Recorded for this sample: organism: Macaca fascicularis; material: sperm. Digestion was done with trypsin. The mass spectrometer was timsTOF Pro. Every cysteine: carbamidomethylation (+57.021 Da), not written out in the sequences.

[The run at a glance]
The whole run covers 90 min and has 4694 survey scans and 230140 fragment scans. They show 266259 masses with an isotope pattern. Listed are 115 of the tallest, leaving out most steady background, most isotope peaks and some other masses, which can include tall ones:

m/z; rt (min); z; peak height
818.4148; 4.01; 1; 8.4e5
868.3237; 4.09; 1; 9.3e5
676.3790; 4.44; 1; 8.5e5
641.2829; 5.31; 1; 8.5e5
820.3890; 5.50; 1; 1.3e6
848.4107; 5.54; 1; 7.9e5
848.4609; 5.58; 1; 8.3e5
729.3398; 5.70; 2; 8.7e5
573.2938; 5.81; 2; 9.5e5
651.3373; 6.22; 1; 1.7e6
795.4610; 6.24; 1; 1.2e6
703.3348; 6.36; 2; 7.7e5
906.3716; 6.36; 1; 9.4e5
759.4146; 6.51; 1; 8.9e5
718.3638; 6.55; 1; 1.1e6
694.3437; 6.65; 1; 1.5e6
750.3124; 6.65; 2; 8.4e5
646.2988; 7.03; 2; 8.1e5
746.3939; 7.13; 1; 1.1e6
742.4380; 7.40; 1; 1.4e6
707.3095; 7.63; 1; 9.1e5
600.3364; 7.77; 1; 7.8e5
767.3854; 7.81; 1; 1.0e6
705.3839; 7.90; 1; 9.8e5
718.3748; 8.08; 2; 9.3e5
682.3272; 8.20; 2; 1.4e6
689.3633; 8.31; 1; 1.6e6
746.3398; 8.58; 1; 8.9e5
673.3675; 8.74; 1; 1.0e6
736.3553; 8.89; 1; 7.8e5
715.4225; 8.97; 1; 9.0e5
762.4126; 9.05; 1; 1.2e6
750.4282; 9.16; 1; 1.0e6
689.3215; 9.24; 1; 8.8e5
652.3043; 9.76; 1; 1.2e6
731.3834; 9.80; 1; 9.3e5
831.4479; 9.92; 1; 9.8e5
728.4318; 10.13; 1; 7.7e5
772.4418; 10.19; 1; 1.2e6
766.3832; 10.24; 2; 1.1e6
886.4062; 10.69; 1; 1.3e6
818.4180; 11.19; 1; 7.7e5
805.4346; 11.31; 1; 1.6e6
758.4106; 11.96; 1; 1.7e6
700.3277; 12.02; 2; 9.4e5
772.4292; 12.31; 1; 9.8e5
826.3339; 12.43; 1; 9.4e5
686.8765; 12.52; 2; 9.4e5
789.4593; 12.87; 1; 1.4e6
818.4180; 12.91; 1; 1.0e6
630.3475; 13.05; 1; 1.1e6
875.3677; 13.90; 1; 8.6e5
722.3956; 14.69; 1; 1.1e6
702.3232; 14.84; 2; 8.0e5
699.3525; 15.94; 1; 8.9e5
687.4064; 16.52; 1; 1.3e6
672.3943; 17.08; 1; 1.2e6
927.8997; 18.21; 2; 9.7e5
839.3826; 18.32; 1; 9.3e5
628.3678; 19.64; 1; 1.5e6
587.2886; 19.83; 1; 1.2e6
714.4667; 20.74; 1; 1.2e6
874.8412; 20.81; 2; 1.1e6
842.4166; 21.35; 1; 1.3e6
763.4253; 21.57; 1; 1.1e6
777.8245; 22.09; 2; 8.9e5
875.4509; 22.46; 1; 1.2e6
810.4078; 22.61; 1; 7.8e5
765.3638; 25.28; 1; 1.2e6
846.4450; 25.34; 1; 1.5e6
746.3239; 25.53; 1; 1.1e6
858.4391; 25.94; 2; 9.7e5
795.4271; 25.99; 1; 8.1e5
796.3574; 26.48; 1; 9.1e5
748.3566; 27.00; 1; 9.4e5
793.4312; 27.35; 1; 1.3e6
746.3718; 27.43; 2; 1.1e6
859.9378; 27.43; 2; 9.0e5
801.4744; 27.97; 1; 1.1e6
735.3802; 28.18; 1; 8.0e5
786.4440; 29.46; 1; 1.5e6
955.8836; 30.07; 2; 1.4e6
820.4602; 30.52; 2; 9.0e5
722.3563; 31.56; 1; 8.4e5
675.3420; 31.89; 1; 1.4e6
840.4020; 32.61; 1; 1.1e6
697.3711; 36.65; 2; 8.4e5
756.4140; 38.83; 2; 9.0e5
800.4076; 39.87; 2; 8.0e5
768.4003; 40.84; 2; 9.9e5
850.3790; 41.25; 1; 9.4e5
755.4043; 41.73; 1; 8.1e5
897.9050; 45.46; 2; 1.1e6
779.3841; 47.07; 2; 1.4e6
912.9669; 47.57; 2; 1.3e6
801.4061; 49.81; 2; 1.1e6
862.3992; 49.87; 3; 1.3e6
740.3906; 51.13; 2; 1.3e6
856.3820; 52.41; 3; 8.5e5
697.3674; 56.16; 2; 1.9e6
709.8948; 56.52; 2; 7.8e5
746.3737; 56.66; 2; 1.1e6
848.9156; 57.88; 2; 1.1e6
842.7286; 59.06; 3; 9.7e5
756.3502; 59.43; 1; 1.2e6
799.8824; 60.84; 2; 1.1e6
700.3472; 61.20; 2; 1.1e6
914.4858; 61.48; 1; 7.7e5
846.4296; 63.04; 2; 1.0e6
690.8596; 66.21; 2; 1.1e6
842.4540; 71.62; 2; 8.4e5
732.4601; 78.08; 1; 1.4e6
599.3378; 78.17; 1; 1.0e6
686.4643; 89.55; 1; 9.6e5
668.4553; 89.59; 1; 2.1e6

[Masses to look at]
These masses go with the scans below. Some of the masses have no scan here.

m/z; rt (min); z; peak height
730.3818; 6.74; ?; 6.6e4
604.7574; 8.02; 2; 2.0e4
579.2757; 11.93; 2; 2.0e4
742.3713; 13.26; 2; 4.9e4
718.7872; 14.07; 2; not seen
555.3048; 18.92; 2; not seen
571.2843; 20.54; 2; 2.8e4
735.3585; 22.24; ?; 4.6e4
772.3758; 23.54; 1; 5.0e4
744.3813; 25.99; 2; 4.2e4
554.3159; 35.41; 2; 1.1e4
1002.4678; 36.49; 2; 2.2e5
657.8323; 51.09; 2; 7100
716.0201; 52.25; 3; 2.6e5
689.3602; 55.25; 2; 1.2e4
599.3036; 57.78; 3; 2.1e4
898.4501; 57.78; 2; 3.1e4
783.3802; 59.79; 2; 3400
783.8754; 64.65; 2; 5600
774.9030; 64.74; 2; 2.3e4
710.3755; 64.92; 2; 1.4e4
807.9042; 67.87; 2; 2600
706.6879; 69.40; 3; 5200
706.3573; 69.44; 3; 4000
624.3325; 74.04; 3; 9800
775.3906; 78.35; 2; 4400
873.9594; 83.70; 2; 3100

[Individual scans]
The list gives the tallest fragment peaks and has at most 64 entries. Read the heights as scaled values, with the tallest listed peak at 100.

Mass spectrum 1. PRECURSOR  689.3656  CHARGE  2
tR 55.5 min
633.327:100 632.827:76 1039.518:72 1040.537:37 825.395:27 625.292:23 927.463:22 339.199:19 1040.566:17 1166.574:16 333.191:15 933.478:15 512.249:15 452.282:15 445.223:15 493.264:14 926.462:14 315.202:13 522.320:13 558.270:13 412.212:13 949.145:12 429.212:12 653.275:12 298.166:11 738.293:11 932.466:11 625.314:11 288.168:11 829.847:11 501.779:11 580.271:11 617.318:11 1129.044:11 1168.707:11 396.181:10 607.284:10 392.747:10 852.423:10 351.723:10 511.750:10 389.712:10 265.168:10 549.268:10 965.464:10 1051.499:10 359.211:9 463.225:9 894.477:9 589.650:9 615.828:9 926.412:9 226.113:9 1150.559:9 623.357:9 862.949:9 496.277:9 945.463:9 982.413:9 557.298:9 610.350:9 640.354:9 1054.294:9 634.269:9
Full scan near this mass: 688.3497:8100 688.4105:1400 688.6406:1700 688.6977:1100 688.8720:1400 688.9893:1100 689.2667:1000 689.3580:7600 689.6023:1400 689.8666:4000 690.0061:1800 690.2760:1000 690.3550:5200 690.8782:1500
Top hit: IPQITSIYEWK - firm
Identified fragments:
m/z 333.191: y_2 +WK
m/z 625.292: y_4 +YE
m/z 926.462: y_7 +TSI
m/z 632.827: y_10^2 +PQI
m/z 339.199: b_3 +IPQ
m/z 452.282: b_4 +I
m/z 640.354: b_6 +TS
m/z 607.284: y_4-H2O
m/z 1150.559: y_9-NH3
m/z 633.327: y_10^2+i

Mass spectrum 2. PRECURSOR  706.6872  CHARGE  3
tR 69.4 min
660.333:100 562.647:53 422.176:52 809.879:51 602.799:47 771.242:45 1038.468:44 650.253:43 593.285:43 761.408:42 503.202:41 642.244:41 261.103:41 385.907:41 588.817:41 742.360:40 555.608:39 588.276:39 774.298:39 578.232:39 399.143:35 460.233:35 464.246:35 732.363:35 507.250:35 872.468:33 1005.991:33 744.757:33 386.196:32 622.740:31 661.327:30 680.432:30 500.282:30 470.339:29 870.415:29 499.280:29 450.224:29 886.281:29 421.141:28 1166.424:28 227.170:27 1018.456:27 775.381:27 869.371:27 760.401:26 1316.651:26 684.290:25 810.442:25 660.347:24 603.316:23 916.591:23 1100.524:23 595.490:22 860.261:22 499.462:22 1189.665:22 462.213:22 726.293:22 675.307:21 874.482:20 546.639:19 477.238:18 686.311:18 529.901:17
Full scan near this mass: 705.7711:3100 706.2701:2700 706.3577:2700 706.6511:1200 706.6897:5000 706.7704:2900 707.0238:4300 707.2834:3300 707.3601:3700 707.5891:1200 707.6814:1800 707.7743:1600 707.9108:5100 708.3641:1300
Top hit: GITNLCVIGGDGSLTGAN(-nh3)LFR - speculative; GITNLCVIGGDGSLTGAN(-nh3)IFR - speculative
Identified fragments for the leading candidate:
m/z 603.316: y_5
m/z 660.347: y_6 +G
m/z 761.408: y_7 +T
m/z 874.482: y_8 +L
m/z 386.196: b_4
m/z 499.280: b_5 +L
m/z 1100.524: b_11

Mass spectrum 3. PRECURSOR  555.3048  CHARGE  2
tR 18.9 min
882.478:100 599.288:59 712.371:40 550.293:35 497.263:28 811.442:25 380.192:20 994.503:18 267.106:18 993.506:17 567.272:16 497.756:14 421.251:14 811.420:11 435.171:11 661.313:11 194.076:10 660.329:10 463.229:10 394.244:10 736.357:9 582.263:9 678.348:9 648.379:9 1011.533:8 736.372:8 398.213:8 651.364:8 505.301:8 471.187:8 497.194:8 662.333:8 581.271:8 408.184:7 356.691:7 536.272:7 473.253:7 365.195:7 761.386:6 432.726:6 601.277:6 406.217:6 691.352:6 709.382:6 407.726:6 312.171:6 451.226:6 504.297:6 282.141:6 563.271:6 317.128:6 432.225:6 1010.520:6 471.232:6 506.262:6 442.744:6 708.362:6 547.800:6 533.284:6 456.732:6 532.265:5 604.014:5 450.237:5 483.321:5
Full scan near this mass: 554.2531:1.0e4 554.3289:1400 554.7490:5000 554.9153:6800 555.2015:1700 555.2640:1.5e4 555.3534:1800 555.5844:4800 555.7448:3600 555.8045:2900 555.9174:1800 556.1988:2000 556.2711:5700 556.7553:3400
Top hit: VQAVIHEWK - firm
Identified fragments:
m/z 599.288: y_4
m/z 712.371: y_5 +I
m/z 356.691: y_5^2
m/z 811.442: y_6 +V
m/z 882.478: y_7 +A
m/z 648.379: b_6
m/z 582.263: y_4-NH3
m/z 993.506: y_8-NH3
m/z 497.263: y_8-NH3^2
m/z 282.141: b_3-NH3
m/z 473.253: b_8-H2O^2
m/z 380.192: int(IHE)
m/z 421.251: int(AVIH)
m/z 994.503: y_8-NH3+i

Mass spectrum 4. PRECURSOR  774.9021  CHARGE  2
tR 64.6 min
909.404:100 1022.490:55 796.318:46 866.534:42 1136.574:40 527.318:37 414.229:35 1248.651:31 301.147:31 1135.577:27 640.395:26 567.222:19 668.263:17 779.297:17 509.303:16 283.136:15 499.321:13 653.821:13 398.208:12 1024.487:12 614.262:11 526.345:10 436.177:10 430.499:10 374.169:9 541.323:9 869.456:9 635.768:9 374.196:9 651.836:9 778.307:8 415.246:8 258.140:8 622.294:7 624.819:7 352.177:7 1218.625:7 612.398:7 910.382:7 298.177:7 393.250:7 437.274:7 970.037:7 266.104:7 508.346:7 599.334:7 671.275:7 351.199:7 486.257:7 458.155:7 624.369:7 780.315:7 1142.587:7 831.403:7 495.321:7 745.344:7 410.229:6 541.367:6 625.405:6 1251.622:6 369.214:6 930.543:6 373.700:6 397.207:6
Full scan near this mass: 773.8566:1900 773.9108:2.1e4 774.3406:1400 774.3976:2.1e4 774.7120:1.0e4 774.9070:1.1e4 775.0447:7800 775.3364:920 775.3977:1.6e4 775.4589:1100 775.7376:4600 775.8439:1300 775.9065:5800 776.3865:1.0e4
Top hit: NSVLLLIQTMCEK - firm
Identified fragments:
m/z 436.177: y_3 +CEK
m/z 567.222: y_4 +M
m/z 668.263: y_5 +T
m/z 796.318: y_6 +Q
m/z 909.404: y_7 +I
m/z 1022.490: y_8 +L
m/z 1135.577: y_9 +L
m/z 1248.651: y_10 +L
m/z 301.147: b_3 +NSV
m/z 414.229: b_4 +L
m/z 527.318: b_5 +L
m/z 640.395: b_6 +L
m/z 258.140: y_2-H2O
m/z 778.307: y_6-H2O
m/z 779.297: y_6-NH3
m/z 283.136: b_3-H2O
m/z 397.207: b_4-NH3
m/z 509.303: b_5-H2O
m/z 499.321: a_5
m/z 612.398: a_6

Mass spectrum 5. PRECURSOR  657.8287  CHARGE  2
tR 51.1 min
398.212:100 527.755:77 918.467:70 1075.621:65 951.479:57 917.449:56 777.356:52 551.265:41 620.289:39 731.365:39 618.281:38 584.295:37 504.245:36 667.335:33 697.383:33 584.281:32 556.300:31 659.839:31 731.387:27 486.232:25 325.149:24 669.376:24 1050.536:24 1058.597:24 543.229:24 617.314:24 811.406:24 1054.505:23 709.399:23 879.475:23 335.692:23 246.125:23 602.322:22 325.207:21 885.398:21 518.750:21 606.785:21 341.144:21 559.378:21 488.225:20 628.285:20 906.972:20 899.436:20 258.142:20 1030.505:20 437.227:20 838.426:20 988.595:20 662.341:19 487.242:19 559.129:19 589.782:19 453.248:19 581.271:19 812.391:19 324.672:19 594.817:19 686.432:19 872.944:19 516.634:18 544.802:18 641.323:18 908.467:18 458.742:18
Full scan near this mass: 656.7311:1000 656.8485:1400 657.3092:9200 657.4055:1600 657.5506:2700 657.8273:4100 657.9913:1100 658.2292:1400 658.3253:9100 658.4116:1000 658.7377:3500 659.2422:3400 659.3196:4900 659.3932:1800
Top hit: FLHWINPEMK - firm
Identified fragments:
m/z 504.245: y_4
m/z 618.281: y_5 +N
m/z 731.365: y_6 +I
m/z 917.449: y_7 +W
m/z 1054.505: y_8 +H
m/z 527.755: y_8^2
m/z 398.212: b_3 +FLH
m/z 584.295: b_4 +W
m/z 697.383: b_5 +I
m/z 811.406: b_6 +N
m/z 908.467: b_7 +P
m/z 486.232: y_4-H2O
m/z 899.436: y_7-H2O
m/z 518.750: y_8-H2O^2
m/z 556.300: a_4
m/z 669.376: a_5
m/z 341.144: int(NPE)
m/z 437.227: int(LHW)
m/z 551.265: int(HWIN)

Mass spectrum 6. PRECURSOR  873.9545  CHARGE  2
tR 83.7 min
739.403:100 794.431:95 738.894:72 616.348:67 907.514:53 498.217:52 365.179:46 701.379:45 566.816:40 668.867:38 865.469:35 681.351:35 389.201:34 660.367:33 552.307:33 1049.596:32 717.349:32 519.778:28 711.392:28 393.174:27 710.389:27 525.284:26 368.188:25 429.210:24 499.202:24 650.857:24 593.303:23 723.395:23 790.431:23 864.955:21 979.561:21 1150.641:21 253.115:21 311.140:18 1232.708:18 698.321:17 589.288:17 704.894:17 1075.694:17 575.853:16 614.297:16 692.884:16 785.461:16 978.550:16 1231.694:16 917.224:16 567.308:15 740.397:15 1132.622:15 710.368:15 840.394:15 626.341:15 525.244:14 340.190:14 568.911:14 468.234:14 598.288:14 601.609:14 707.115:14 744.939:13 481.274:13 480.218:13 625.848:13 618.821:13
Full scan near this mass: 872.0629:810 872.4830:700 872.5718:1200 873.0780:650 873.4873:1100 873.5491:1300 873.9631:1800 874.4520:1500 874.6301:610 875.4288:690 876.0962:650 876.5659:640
Top hit: LAGPAAAELLAATVSTGFS - firm
Identified fragments:
m/z 253.115: y_2 +FS
m/z 498.217: y_5 +STG
m/z 698.321: y_7 +TV
m/z 840.394: y_9 +AA
m/z 481.274: b_6
m/z 552.307: b_7 +A
m/z 681.351: b_8 +E
m/z 794.431: b_9 +L
m/z 907.514: b_10 +L
m/z 978.550: b_11 +A
m/z 1049.596: b_12 +A
m/z 1150.641: b_13 +T
m/z 393.174: y_4-H2O
m/z 1132.622: b_13-H2O
m/z 1231.694: b_14-H2O
m/z 864.955: parent-H2O^2
m/z 389.201: int(TVST)

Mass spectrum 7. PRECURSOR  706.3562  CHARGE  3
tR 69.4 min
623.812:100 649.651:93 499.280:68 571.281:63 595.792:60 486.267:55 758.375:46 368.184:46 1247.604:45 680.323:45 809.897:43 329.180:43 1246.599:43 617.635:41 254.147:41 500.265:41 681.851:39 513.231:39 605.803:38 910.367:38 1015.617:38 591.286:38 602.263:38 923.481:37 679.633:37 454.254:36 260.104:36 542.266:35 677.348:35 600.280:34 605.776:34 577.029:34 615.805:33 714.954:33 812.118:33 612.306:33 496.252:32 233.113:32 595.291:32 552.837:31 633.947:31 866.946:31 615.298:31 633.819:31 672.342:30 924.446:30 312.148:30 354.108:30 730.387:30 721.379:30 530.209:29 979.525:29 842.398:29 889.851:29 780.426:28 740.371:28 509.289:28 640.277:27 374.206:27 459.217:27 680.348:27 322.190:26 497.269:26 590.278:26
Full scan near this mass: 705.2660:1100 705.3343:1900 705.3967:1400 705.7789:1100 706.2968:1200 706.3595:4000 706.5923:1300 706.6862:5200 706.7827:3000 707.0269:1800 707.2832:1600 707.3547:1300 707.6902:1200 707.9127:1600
Top hit: GITNLCVIGGDGSLT(-h2o)GANLFR - speculative; GITNLCVIGGDGS(-h2o)LTGANLFR - speculative; GITNLCVIGGD(-h2o)GSLTGANLFR - speculative; GITNLCVIGGD(-h2o)GSLTGANIFR - speculative
Identified fragments for the leading candidate:
m/z 322.190: y_2 +FR
m/z 595.291: y_12^2
m/z 1246.599: y_13 +G
m/z 623.812: y_13^2
m/z 680.348: y_14^2 +I
m/z 809.897: y_16^2 +CV
m/z 923.481: y_18^2 +NL
m/z 499.280: b_5
m/z 758.375: b_7 +CV
m/z 500.265: y_10-H2O^2
m/z 615.298: y_13-NH3^2
m/z 721.379: y_15-NH3^2
m/z 254.147: b_3-H2O
m/z 368.184: b_4-H2O
m/z 740.371: b_7-H2O
m/z 730.387: a_7
m/z 329.180: int(ITN)
m/z 486.267: int(LCVI)
m/z 615.805: y_13-NH3^2+i
m/z 1247.604: y_13+i

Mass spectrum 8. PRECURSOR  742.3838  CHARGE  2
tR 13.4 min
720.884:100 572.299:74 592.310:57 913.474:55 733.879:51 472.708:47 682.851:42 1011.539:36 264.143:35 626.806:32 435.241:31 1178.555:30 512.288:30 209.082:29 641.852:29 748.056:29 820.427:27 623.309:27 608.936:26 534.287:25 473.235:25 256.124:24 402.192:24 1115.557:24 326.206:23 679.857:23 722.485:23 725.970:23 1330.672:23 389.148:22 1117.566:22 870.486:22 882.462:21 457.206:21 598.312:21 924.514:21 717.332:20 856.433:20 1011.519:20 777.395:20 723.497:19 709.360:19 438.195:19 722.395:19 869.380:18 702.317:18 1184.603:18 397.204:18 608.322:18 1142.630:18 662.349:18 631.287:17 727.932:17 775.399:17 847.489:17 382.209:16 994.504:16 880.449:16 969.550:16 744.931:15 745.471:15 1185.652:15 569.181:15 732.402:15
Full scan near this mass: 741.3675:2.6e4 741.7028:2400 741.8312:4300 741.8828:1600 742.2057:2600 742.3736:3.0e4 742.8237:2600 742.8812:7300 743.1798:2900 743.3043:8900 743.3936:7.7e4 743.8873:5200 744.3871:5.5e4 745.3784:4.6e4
Top hit: SNVTAVHK(carb)ANIMR - tentative
Identified fragments:
m/z 1011.539: y_8
m/z 592.310: y_10^2 +TA
m/z 641.852: y_11^2 +V
m/z 402.192: b_4
m/z 473.235: b_5 +A
m/z 572.299: b_6 +V
m/z 709.360: b_7 +H
m/z 880.449: b_8 +K(carb)
m/z 994.504: y_8-NH3
m/z 733.879: parent-NH3^2

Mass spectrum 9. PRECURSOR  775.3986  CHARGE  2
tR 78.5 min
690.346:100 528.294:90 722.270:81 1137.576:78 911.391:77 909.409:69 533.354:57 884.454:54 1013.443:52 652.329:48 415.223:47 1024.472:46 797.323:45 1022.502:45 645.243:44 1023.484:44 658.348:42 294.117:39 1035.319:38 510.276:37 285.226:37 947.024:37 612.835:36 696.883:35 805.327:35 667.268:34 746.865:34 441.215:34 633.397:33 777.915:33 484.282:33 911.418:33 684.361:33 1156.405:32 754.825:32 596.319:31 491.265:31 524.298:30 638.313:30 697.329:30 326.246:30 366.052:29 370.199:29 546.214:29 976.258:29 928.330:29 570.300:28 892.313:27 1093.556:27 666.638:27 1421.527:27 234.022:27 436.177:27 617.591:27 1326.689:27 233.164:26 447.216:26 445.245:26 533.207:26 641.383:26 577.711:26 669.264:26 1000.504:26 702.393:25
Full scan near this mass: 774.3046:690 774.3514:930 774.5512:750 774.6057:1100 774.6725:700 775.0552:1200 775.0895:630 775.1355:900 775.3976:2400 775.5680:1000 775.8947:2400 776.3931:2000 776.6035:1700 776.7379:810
Top hit: unidentified

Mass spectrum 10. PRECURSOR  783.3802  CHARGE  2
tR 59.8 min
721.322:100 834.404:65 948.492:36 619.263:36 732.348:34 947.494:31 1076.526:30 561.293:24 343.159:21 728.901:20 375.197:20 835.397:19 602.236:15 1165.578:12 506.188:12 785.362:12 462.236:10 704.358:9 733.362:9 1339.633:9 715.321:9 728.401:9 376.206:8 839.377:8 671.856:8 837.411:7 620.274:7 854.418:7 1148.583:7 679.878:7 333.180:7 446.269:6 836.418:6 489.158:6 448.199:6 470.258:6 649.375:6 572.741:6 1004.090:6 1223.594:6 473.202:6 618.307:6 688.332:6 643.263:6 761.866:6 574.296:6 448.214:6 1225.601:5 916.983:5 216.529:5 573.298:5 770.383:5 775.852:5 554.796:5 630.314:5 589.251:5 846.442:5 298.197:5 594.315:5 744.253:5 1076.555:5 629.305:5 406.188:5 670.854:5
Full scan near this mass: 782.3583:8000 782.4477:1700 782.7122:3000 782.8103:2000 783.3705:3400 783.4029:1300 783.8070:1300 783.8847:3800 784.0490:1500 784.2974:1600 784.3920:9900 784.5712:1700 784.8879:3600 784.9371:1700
Top hit: LNDFELLCLDGTR - firm
Identified fragments:
m/z 333.180: y_3 +GTR
m/z 448.214: y_4 +D
m/z 561.293: y_5 +L
m/z 721.322: y_6 +C
m/z 834.404: y_7 +L
m/z 947.494: y_8 +L
m/z 1076.526: y_9 +E
m/z 1223.594: y_10 +F
m/z 343.159: b_3 +LND
m/z 619.263: b_5 +FE
m/z 732.348: b_6 +L
m/z 473.202: b_4-NH3
m/z 602.236: b_5-NH3
m/z 715.321: b_6-NH3
m/z 704.358: a_6
m/z 948.492: y_8+i

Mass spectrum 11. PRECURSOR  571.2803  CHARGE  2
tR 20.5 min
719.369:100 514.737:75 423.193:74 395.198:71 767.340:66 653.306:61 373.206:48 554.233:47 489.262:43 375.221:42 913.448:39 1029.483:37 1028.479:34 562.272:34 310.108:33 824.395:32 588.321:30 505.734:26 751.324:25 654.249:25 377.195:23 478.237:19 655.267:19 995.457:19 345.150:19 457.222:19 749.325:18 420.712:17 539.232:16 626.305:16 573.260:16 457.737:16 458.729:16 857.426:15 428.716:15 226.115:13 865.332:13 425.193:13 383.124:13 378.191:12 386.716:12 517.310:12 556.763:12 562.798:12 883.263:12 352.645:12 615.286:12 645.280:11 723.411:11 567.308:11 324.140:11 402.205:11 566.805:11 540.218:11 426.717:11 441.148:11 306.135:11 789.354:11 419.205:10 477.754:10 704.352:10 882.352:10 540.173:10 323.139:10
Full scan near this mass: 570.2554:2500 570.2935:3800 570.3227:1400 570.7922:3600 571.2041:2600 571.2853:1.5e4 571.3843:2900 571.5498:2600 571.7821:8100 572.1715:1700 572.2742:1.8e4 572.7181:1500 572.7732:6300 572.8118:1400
Top hit: IDGHMVNLDK - firm
Identified fragments:
m/z 375.221: y_3 +LDK
m/z 489.262: y_4 +N
m/z 588.321: y_5 +V
m/z 719.369: y_6 +M
m/z 428.716: y_7^2 +H
m/z 913.448: y_8 +G
m/z 457.222: y_8^2
m/z 1028.479: y_9 +D
m/z 514.737: y_9^2
m/z 423.193: b_4
m/z 554.233: b_5 +M
m/z 653.306: b_6 +V
m/z 767.340: b_7 +N
m/z 995.457: b_9 +LD
m/z 505.734: y_9-H2O^2
m/z 749.325: b_7-H2O
m/z 395.198: a_4
m/z 562.272: parent-H2O^2
m/z 425.193: int(GHMV)
m/z 441.148: int(DGHM)
m/z 1029.483: y_9+i

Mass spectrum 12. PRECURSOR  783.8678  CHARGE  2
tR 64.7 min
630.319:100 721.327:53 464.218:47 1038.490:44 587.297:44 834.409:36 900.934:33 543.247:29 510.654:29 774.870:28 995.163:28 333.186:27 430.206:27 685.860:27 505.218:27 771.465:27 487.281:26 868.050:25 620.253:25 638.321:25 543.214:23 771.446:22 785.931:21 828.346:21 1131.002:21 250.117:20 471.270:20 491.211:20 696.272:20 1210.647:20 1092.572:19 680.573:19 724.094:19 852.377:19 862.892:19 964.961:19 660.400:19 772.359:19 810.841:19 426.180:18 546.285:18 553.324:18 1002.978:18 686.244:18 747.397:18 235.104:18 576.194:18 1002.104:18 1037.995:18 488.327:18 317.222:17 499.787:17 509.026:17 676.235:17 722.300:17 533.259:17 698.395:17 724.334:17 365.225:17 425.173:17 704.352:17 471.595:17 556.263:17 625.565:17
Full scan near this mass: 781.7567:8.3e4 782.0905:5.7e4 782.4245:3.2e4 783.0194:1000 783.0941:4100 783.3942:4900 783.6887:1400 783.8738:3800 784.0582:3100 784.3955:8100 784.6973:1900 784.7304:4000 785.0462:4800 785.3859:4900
Relative to scan 10, this peptide measures about 0.98 Da heavier. The peaks in common include that scan's y_3, y_6 and y_7. Shifted by that mass: scan 10's b_5 to 620.253.
Top hit: LN(deam)DFELLCLDGTR - fair
Identified fragments:
m/z 333.186: y_3 +GTR
m/z 721.327: y_6 +CLD
m/z 834.409: y_7 +L
m/z 491.211: b_4
m/z 620.253: b_5 +E
m/z 430.206: y_4-H2O
m/z 774.870: parent-H2O^2

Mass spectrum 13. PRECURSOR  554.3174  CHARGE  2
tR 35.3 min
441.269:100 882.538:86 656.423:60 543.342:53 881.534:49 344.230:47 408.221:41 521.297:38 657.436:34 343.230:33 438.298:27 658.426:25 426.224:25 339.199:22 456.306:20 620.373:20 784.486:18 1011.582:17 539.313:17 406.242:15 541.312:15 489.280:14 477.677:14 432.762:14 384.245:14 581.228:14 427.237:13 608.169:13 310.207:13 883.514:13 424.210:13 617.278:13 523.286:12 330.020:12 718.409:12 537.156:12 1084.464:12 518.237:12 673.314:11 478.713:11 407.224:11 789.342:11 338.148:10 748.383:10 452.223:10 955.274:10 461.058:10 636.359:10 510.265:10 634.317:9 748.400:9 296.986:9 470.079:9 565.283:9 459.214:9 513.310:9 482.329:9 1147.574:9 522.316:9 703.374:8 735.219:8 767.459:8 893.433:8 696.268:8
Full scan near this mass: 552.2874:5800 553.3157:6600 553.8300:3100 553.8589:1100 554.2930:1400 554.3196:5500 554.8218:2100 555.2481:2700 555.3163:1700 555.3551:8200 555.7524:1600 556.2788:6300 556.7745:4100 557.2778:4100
Top hit: PEPQISIPVK - firm
Identified fragments:
m/z 343.230: y_3 +PVK
m/z 456.306: y_4 +I
m/z 543.342: y_5 +S
m/z 656.423: y_6 +I
m/z 784.486: y_7 +Q
m/z 881.534: y_8 +P
m/z 441.269: y_8^2
m/z 565.283: b_5
m/z 767.459: y_7-NH3
m/z 432.762: y_8-NH3^2
m/z 634.317: b_6-H2O
m/z 748.383: b_7-NH3
m/z 310.207: int(IPV)
m/z 339.199: int(PQI)
m/z 539.313: int(PQISI)
m/z 636.359: int(PQISIP)

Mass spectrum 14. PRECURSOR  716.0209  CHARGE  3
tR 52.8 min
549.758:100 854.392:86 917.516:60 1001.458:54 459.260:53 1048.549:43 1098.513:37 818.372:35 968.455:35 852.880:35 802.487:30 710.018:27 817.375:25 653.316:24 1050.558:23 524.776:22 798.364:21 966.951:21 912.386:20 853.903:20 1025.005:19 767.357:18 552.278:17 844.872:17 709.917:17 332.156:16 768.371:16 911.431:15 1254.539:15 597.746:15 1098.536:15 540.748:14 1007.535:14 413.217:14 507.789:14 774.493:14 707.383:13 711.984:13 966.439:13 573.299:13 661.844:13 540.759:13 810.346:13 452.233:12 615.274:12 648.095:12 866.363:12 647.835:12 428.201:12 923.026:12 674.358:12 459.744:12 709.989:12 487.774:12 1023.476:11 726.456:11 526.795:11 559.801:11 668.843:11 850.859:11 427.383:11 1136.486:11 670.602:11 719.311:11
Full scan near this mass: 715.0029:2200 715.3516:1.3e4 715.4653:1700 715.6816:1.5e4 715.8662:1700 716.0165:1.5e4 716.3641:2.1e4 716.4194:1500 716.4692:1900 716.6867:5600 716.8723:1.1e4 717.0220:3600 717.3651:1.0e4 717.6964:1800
Top hit: PLARPPGLDMPFSNTTEFR - firm
Identified fragments:
m/z 552.278: y_4
m/z 653.316: y_5 +T
m/z 767.357: y_6 +N
m/z 854.392: y_7 +S
m/z 1001.458: y_8 +F
m/z 1098.513: y_9 +P
m/z 549.758: y_9^2
m/z 615.274: y_10^2 +M
m/z 968.455: y_17^2
m/z 1025.005: y_18^2 +L
m/z 802.487: b_8
m/z 917.516: b_9 +D
m/z 459.260: b_9^2
m/z 1048.549: b_10 +M
m/z 524.776: b_10^2
m/z 573.299: b_11^2 +P
m/z 540.759: y_9-H2O^2
m/z 774.493: a_8
m/z 710.018: parent-H2O^3
m/z 332.156: int(PFS)

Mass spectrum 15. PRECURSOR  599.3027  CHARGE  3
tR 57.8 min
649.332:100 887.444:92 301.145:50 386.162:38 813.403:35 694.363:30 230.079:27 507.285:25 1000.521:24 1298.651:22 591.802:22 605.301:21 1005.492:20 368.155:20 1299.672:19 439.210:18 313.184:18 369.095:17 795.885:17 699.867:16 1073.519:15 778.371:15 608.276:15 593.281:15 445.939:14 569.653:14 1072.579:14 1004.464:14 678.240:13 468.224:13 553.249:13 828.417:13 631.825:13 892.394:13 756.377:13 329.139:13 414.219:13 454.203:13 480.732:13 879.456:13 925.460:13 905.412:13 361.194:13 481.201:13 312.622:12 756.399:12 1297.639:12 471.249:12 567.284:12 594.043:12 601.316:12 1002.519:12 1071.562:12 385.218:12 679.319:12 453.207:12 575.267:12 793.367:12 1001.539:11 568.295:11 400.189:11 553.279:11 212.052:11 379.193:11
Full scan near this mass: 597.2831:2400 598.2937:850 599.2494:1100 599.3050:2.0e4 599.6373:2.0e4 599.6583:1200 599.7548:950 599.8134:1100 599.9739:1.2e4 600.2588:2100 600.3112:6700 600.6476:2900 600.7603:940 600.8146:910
Top hit: GLDGGVPEAIGHWNVFK - good
Identified fragments:
m/z 507.285: y_4
m/z 887.444: y_7 +GHW
m/z 1000.521: y_8 +I
m/z 1071.562: y_9 +A
m/z 1297.639: y_11 +PE
m/z 649.332: y_11^2
m/z 813.403: y_15^2
m/z 400.189: b_5
m/z 591.802: y_10-H2O^2
m/z 778.371: b_9-H2O
m/z 605.301: int(PEAIGH)

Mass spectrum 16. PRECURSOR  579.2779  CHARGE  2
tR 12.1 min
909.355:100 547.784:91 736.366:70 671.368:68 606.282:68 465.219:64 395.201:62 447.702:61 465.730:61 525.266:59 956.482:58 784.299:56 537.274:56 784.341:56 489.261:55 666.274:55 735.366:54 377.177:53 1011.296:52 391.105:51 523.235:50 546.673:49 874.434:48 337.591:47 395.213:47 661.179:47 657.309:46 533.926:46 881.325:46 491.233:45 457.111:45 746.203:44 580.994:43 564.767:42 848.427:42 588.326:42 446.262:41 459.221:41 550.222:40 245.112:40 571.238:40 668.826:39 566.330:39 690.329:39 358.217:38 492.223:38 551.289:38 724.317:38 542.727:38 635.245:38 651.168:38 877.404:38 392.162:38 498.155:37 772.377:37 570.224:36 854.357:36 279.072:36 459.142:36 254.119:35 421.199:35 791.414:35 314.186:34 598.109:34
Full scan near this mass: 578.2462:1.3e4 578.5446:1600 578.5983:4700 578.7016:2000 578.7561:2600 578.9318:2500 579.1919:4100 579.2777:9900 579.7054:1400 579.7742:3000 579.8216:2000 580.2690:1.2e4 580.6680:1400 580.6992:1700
Top hit: IDGHM(ox)VNLDK - speculative
Identified fragments:
m/z 489.261: y_4
m/z 588.326: y_5 +V
m/z 735.366: y_6 +M(ox)
m/z 570.224: b_5
m/z 245.112: y_2-NH3
m/z 671.368: y_6-CH4SO

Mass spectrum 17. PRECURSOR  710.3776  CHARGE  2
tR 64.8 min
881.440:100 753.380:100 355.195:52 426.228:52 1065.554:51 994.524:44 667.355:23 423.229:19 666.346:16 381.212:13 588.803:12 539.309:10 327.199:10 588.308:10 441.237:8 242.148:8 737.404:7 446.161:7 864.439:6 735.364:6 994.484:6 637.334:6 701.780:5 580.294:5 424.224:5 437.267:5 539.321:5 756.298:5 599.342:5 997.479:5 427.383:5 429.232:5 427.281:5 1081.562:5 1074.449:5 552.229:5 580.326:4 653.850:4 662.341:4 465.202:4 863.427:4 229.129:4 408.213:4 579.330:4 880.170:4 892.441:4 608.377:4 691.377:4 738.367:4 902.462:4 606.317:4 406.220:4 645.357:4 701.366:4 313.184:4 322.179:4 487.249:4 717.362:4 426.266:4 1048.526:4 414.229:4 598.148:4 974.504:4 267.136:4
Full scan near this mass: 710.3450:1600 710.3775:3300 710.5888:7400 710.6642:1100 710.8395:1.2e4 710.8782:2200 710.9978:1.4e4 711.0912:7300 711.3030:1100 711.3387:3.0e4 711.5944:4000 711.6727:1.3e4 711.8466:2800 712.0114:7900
Top hit: (ac)-ALQALQSSGVTFR - firm
Identified fragments:
m/z 322.179: y_2 +FR
m/z 423.229: y_3 +T
m/z 579.330: y_5 +GV
m/z 666.346: y_6 +S
m/z 753.380: y_7 +S
m/z 881.440: y_8 +Q
m/z 994.524: y_9 +L
m/z 1065.554: y_10 +A
m/z 653.850: y_12^2 +LQ
m/z 355.195: b_3 +(ac)-ALQ
m/z 426.228: b_4 +A
m/z 539.321: b_5 +L
m/z 735.364: y_7-H2O
m/z 863.427: y_8-H2O
m/z 1048.526: y_10-NH3
m/z 588.308: y_11-H2O^2
m/z 588.803: y_11-NH3^2
m/z 408.213: b_4-H2O
m/z 1081.562: b_11-NH3
m/z 327.199: a_3
m/z 701.366: parent-H2O^2
m/z 242.148: int(LQ)
m/z 313.184: int(LQA)
m/z 426.266: int(LQAL)
m/z 441.237: int(QALQ)

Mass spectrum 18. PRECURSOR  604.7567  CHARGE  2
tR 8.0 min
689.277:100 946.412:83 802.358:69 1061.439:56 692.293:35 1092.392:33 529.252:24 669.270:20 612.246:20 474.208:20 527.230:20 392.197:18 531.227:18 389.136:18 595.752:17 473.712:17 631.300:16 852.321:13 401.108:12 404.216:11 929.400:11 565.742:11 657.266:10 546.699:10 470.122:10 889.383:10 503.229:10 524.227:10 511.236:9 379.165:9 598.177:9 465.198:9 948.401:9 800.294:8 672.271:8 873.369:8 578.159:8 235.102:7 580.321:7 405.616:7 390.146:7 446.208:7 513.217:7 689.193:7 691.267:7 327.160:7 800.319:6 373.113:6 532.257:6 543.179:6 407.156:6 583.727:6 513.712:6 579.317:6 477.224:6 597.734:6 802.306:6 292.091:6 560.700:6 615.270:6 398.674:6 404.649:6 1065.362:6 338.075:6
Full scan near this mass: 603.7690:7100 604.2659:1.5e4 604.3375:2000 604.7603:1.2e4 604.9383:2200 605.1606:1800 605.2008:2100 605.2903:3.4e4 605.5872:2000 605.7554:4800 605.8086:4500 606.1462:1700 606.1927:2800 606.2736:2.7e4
Top hit: FDGSICHGGMK - firm
Identified fragments:
m/z 392.197: y_4
m/z 529.252: y_5 +H
m/z 689.277: y_6 +C
m/z 802.358: y_7 +I
m/z 889.383: y_8 +S
m/z 946.412: y_9 +G
m/z 473.712: y_9^2
m/z 1061.439: y_10 +D
m/z 531.227: y_10^2
m/z 407.156: b_4
m/z 672.271: y_6-NH3
m/z 929.400: y_9-NH3
m/z 465.198: y_9-NH3^2
m/z 389.136: b_4-H2O
m/z 235.102: a_2
m/z 595.752: parent-H2O^2

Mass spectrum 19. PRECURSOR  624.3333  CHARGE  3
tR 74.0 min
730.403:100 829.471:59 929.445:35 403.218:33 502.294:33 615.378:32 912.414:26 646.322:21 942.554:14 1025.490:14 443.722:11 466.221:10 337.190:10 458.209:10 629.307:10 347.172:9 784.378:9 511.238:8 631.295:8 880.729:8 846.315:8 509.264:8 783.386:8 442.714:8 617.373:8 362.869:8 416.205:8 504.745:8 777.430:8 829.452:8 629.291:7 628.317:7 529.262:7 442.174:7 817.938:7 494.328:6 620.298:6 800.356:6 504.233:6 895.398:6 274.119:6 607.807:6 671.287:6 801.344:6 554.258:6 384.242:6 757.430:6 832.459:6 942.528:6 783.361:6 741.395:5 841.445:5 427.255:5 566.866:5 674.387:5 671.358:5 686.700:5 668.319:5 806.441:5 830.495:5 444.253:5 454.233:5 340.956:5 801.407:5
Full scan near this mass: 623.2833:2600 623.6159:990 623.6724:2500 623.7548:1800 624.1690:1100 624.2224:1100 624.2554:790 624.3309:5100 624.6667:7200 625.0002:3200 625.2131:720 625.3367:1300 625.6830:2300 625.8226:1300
Top hit: GHYTIGK(carb)EIVDLVLDR - tentative
Identified fragments:
m/z 502.294: y_4
m/z 615.378: y_5 +L
m/z 730.403: y_6 +D
m/z 829.471: y_7 +V
m/z 942.554: y_8 +I
m/z 757.430: y_13^2
m/z 629.307: b_6
m/z 929.445: b_8 +K(carb)E
m/z 912.414: b_8-NH3
m/z 1025.490: b_9-NH3
m/z 620.298: b_11-NH3^2
m/z 427.255: int(VDLV)

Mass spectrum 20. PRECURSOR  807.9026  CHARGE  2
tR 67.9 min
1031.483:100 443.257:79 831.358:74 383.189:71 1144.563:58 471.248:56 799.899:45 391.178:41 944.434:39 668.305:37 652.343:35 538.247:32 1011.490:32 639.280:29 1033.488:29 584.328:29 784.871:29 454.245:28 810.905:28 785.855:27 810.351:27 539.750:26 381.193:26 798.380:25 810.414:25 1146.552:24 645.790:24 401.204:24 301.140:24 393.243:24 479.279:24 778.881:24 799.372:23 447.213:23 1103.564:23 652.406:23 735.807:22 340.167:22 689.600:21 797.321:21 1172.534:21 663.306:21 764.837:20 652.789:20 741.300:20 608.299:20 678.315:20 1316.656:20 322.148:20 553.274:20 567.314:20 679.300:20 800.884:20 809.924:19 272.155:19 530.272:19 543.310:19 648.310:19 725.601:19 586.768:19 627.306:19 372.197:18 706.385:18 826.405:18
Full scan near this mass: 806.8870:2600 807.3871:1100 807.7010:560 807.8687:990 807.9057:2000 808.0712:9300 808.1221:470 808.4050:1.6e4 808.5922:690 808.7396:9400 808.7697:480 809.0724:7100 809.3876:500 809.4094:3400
Top hit: AQTGIISLYDCVFK - good
Identified fragments:
m/z 393.243: y_3 +VFK
m/z 553.274: y_4 +C
m/z 668.305: y_5 +D
m/z 831.358: y_6 +Y
m/z 944.434: y_7 +L
m/z 1031.483: y_8 +S
m/z 1144.563: y_9 +I
m/z 471.248: b_5
m/z 584.328: b_6 +I
m/z 340.167: b_4-H2O
m/z 567.314: b_6-NH3
m/z 443.257: a_5
m/z 272.155: int(TGI)

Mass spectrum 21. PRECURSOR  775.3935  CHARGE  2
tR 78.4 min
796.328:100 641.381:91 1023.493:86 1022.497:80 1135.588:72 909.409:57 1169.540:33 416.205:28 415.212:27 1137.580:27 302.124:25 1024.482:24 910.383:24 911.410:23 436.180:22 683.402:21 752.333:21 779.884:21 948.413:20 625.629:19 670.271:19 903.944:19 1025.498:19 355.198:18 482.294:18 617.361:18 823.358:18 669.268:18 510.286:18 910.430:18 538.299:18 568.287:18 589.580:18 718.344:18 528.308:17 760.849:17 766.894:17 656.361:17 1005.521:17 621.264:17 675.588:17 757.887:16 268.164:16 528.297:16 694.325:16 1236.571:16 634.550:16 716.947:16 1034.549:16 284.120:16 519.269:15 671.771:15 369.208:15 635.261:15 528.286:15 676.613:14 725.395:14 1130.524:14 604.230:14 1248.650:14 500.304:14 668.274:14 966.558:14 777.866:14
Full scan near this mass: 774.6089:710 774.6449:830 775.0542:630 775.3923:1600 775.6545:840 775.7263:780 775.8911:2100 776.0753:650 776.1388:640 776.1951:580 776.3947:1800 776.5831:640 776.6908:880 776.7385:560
Compared with scan 4, this peptide measures about 0.98 Da heavier. Recurring here: scan 4's y_3, y_5, y_6, y_7, y_8, y_9 and y_10. Moved by the same mass: scan 4's b_4 to 415.212, b_5 to 528.297, b_6 to 641.381.
Top hit: N(deam)SVLLLIQTMCEK - good
Identified fragments:
m/z 436.180: y_3 +CEK
m/z 668.274: y_5 +TM
m/z 796.328: y_6 +Q
m/z 909.409: y_7 +I
m/z 1022.497: y_8 +L
m/z 1135.588: y_9 +L
m/z 568.287: y_9^2
m/z 1248.650: y_10 +L
m/z 415.212: b_4
m/z 528.297: b_5 +L
m/z 641.381: b_6 +L
m/z 284.120: b_3-H2O
m/z 510.286: b_5-H2O
m/z 966.558: b_9-NH3
m/z 500.304: a_5
m/z 766.894: parent-NH3^2
m/z 1023.493: y_8+i

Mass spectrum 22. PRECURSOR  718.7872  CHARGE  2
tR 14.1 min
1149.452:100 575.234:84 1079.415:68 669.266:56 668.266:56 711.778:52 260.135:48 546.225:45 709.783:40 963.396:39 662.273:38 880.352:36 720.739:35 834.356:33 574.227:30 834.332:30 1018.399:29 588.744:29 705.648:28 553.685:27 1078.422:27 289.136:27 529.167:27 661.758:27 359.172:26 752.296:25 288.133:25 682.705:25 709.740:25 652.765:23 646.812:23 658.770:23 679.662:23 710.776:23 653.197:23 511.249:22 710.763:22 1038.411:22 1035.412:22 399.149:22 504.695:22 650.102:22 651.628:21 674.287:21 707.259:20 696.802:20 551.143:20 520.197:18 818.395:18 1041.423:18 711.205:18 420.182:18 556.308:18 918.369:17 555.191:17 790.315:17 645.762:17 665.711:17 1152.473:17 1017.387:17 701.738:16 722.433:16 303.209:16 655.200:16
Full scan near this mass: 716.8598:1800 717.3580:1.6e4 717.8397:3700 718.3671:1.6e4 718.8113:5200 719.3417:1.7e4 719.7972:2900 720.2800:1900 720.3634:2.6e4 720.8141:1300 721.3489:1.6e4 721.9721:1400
Top hit: TWADECKFEHN - firm
Identified fragments:
m/z 546.225: y_4
m/z 834.356: y_6 +CK
m/z 963.396: y_7 +E
m/z 1078.422: y_8 +D
m/z 1149.452: y_9 +A
m/z 575.234: y_9^2
m/z 668.266: y_10^2 +W
m/z 288.133: b_2 +TW
m/z 359.172: b_3 +A
m/z 652.765: b_10^2
m/z 260.135: a_2
m/z 709.783: parent-H2O^2

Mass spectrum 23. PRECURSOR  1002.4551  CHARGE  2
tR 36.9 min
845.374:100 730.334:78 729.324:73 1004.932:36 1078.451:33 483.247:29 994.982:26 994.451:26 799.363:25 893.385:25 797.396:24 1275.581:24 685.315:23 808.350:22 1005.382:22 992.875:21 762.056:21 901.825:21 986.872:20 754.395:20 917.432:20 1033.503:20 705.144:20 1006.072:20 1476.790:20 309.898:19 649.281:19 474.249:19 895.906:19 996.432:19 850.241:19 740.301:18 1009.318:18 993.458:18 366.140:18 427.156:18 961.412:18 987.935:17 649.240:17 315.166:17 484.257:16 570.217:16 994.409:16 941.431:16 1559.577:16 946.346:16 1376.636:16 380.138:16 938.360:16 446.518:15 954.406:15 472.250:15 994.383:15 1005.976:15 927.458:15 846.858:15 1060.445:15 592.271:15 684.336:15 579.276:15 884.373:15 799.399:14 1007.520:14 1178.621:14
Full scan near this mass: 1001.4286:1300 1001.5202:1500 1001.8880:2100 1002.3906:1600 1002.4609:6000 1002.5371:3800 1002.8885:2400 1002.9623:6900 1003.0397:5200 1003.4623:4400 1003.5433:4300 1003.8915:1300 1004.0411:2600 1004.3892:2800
Top hit: GVGTPANSLEFSDPCPEAR - good
Identified fragments:
m/z 472.250: y_4
m/z 729.324: y_6 +PC
m/z 1078.451: y_9 +FSD
m/z 845.374: y_15^2
m/z 895.906: y_16^2 +T
m/z 315.166: b_4
m/z 483.247: b_6 +PA
m/z 684.336: b_8 +NS
m/z 1275.581: b_13
m/z 1060.445: y_9-H2O
m/z 993.458: parent-H2O^2

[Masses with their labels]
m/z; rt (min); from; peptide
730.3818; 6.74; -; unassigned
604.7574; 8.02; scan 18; FDGSICHGGMK
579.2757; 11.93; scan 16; IDGHM(ox)VNLDK (only a guess)
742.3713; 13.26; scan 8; SNVTAVHK(carb)ANIMR (only a guess)
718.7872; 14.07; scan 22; TWADECKFEHN
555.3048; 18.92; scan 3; VQAVIHEWK
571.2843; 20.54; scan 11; IDGHMVNLDK
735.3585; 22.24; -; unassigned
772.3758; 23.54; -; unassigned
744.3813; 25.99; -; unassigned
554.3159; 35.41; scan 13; PEPQISIPVK
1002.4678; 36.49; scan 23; GVGTPANSLEFSDPCPEAR
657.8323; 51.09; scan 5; FLHWINPEMK
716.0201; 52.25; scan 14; PLARPPGLDMPFSNTTEFR
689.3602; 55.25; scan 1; IPQITSIYEWK
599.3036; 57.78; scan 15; GLDGGVPEAIGHWNVFK
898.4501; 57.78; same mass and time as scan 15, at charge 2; GLDGGVPEAIGHWNVFK
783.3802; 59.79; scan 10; LNDFELLCLDGTR
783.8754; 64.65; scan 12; LN(deam)DFELLCLDGTR (uncertain)
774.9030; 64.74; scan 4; NSVLLLIQTMCEK
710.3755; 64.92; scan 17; (ac)-ALQALQSSGVTFR
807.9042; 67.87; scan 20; AQTGIISLYDCVFK
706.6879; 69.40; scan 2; GITNLCVIGGDGSLTGAN(-nh3)LFR (only a guess)
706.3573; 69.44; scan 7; GITNLCVIGGDGSLT(-h2o)GANLFR (only a guess)
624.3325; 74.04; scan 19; GHYTIGK(carb)EIVDLVLDR (only a guess)
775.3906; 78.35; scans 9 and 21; N(deam)SVLLLIQTMCEK
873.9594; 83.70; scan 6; LAGPAAAELLAATVSTGFS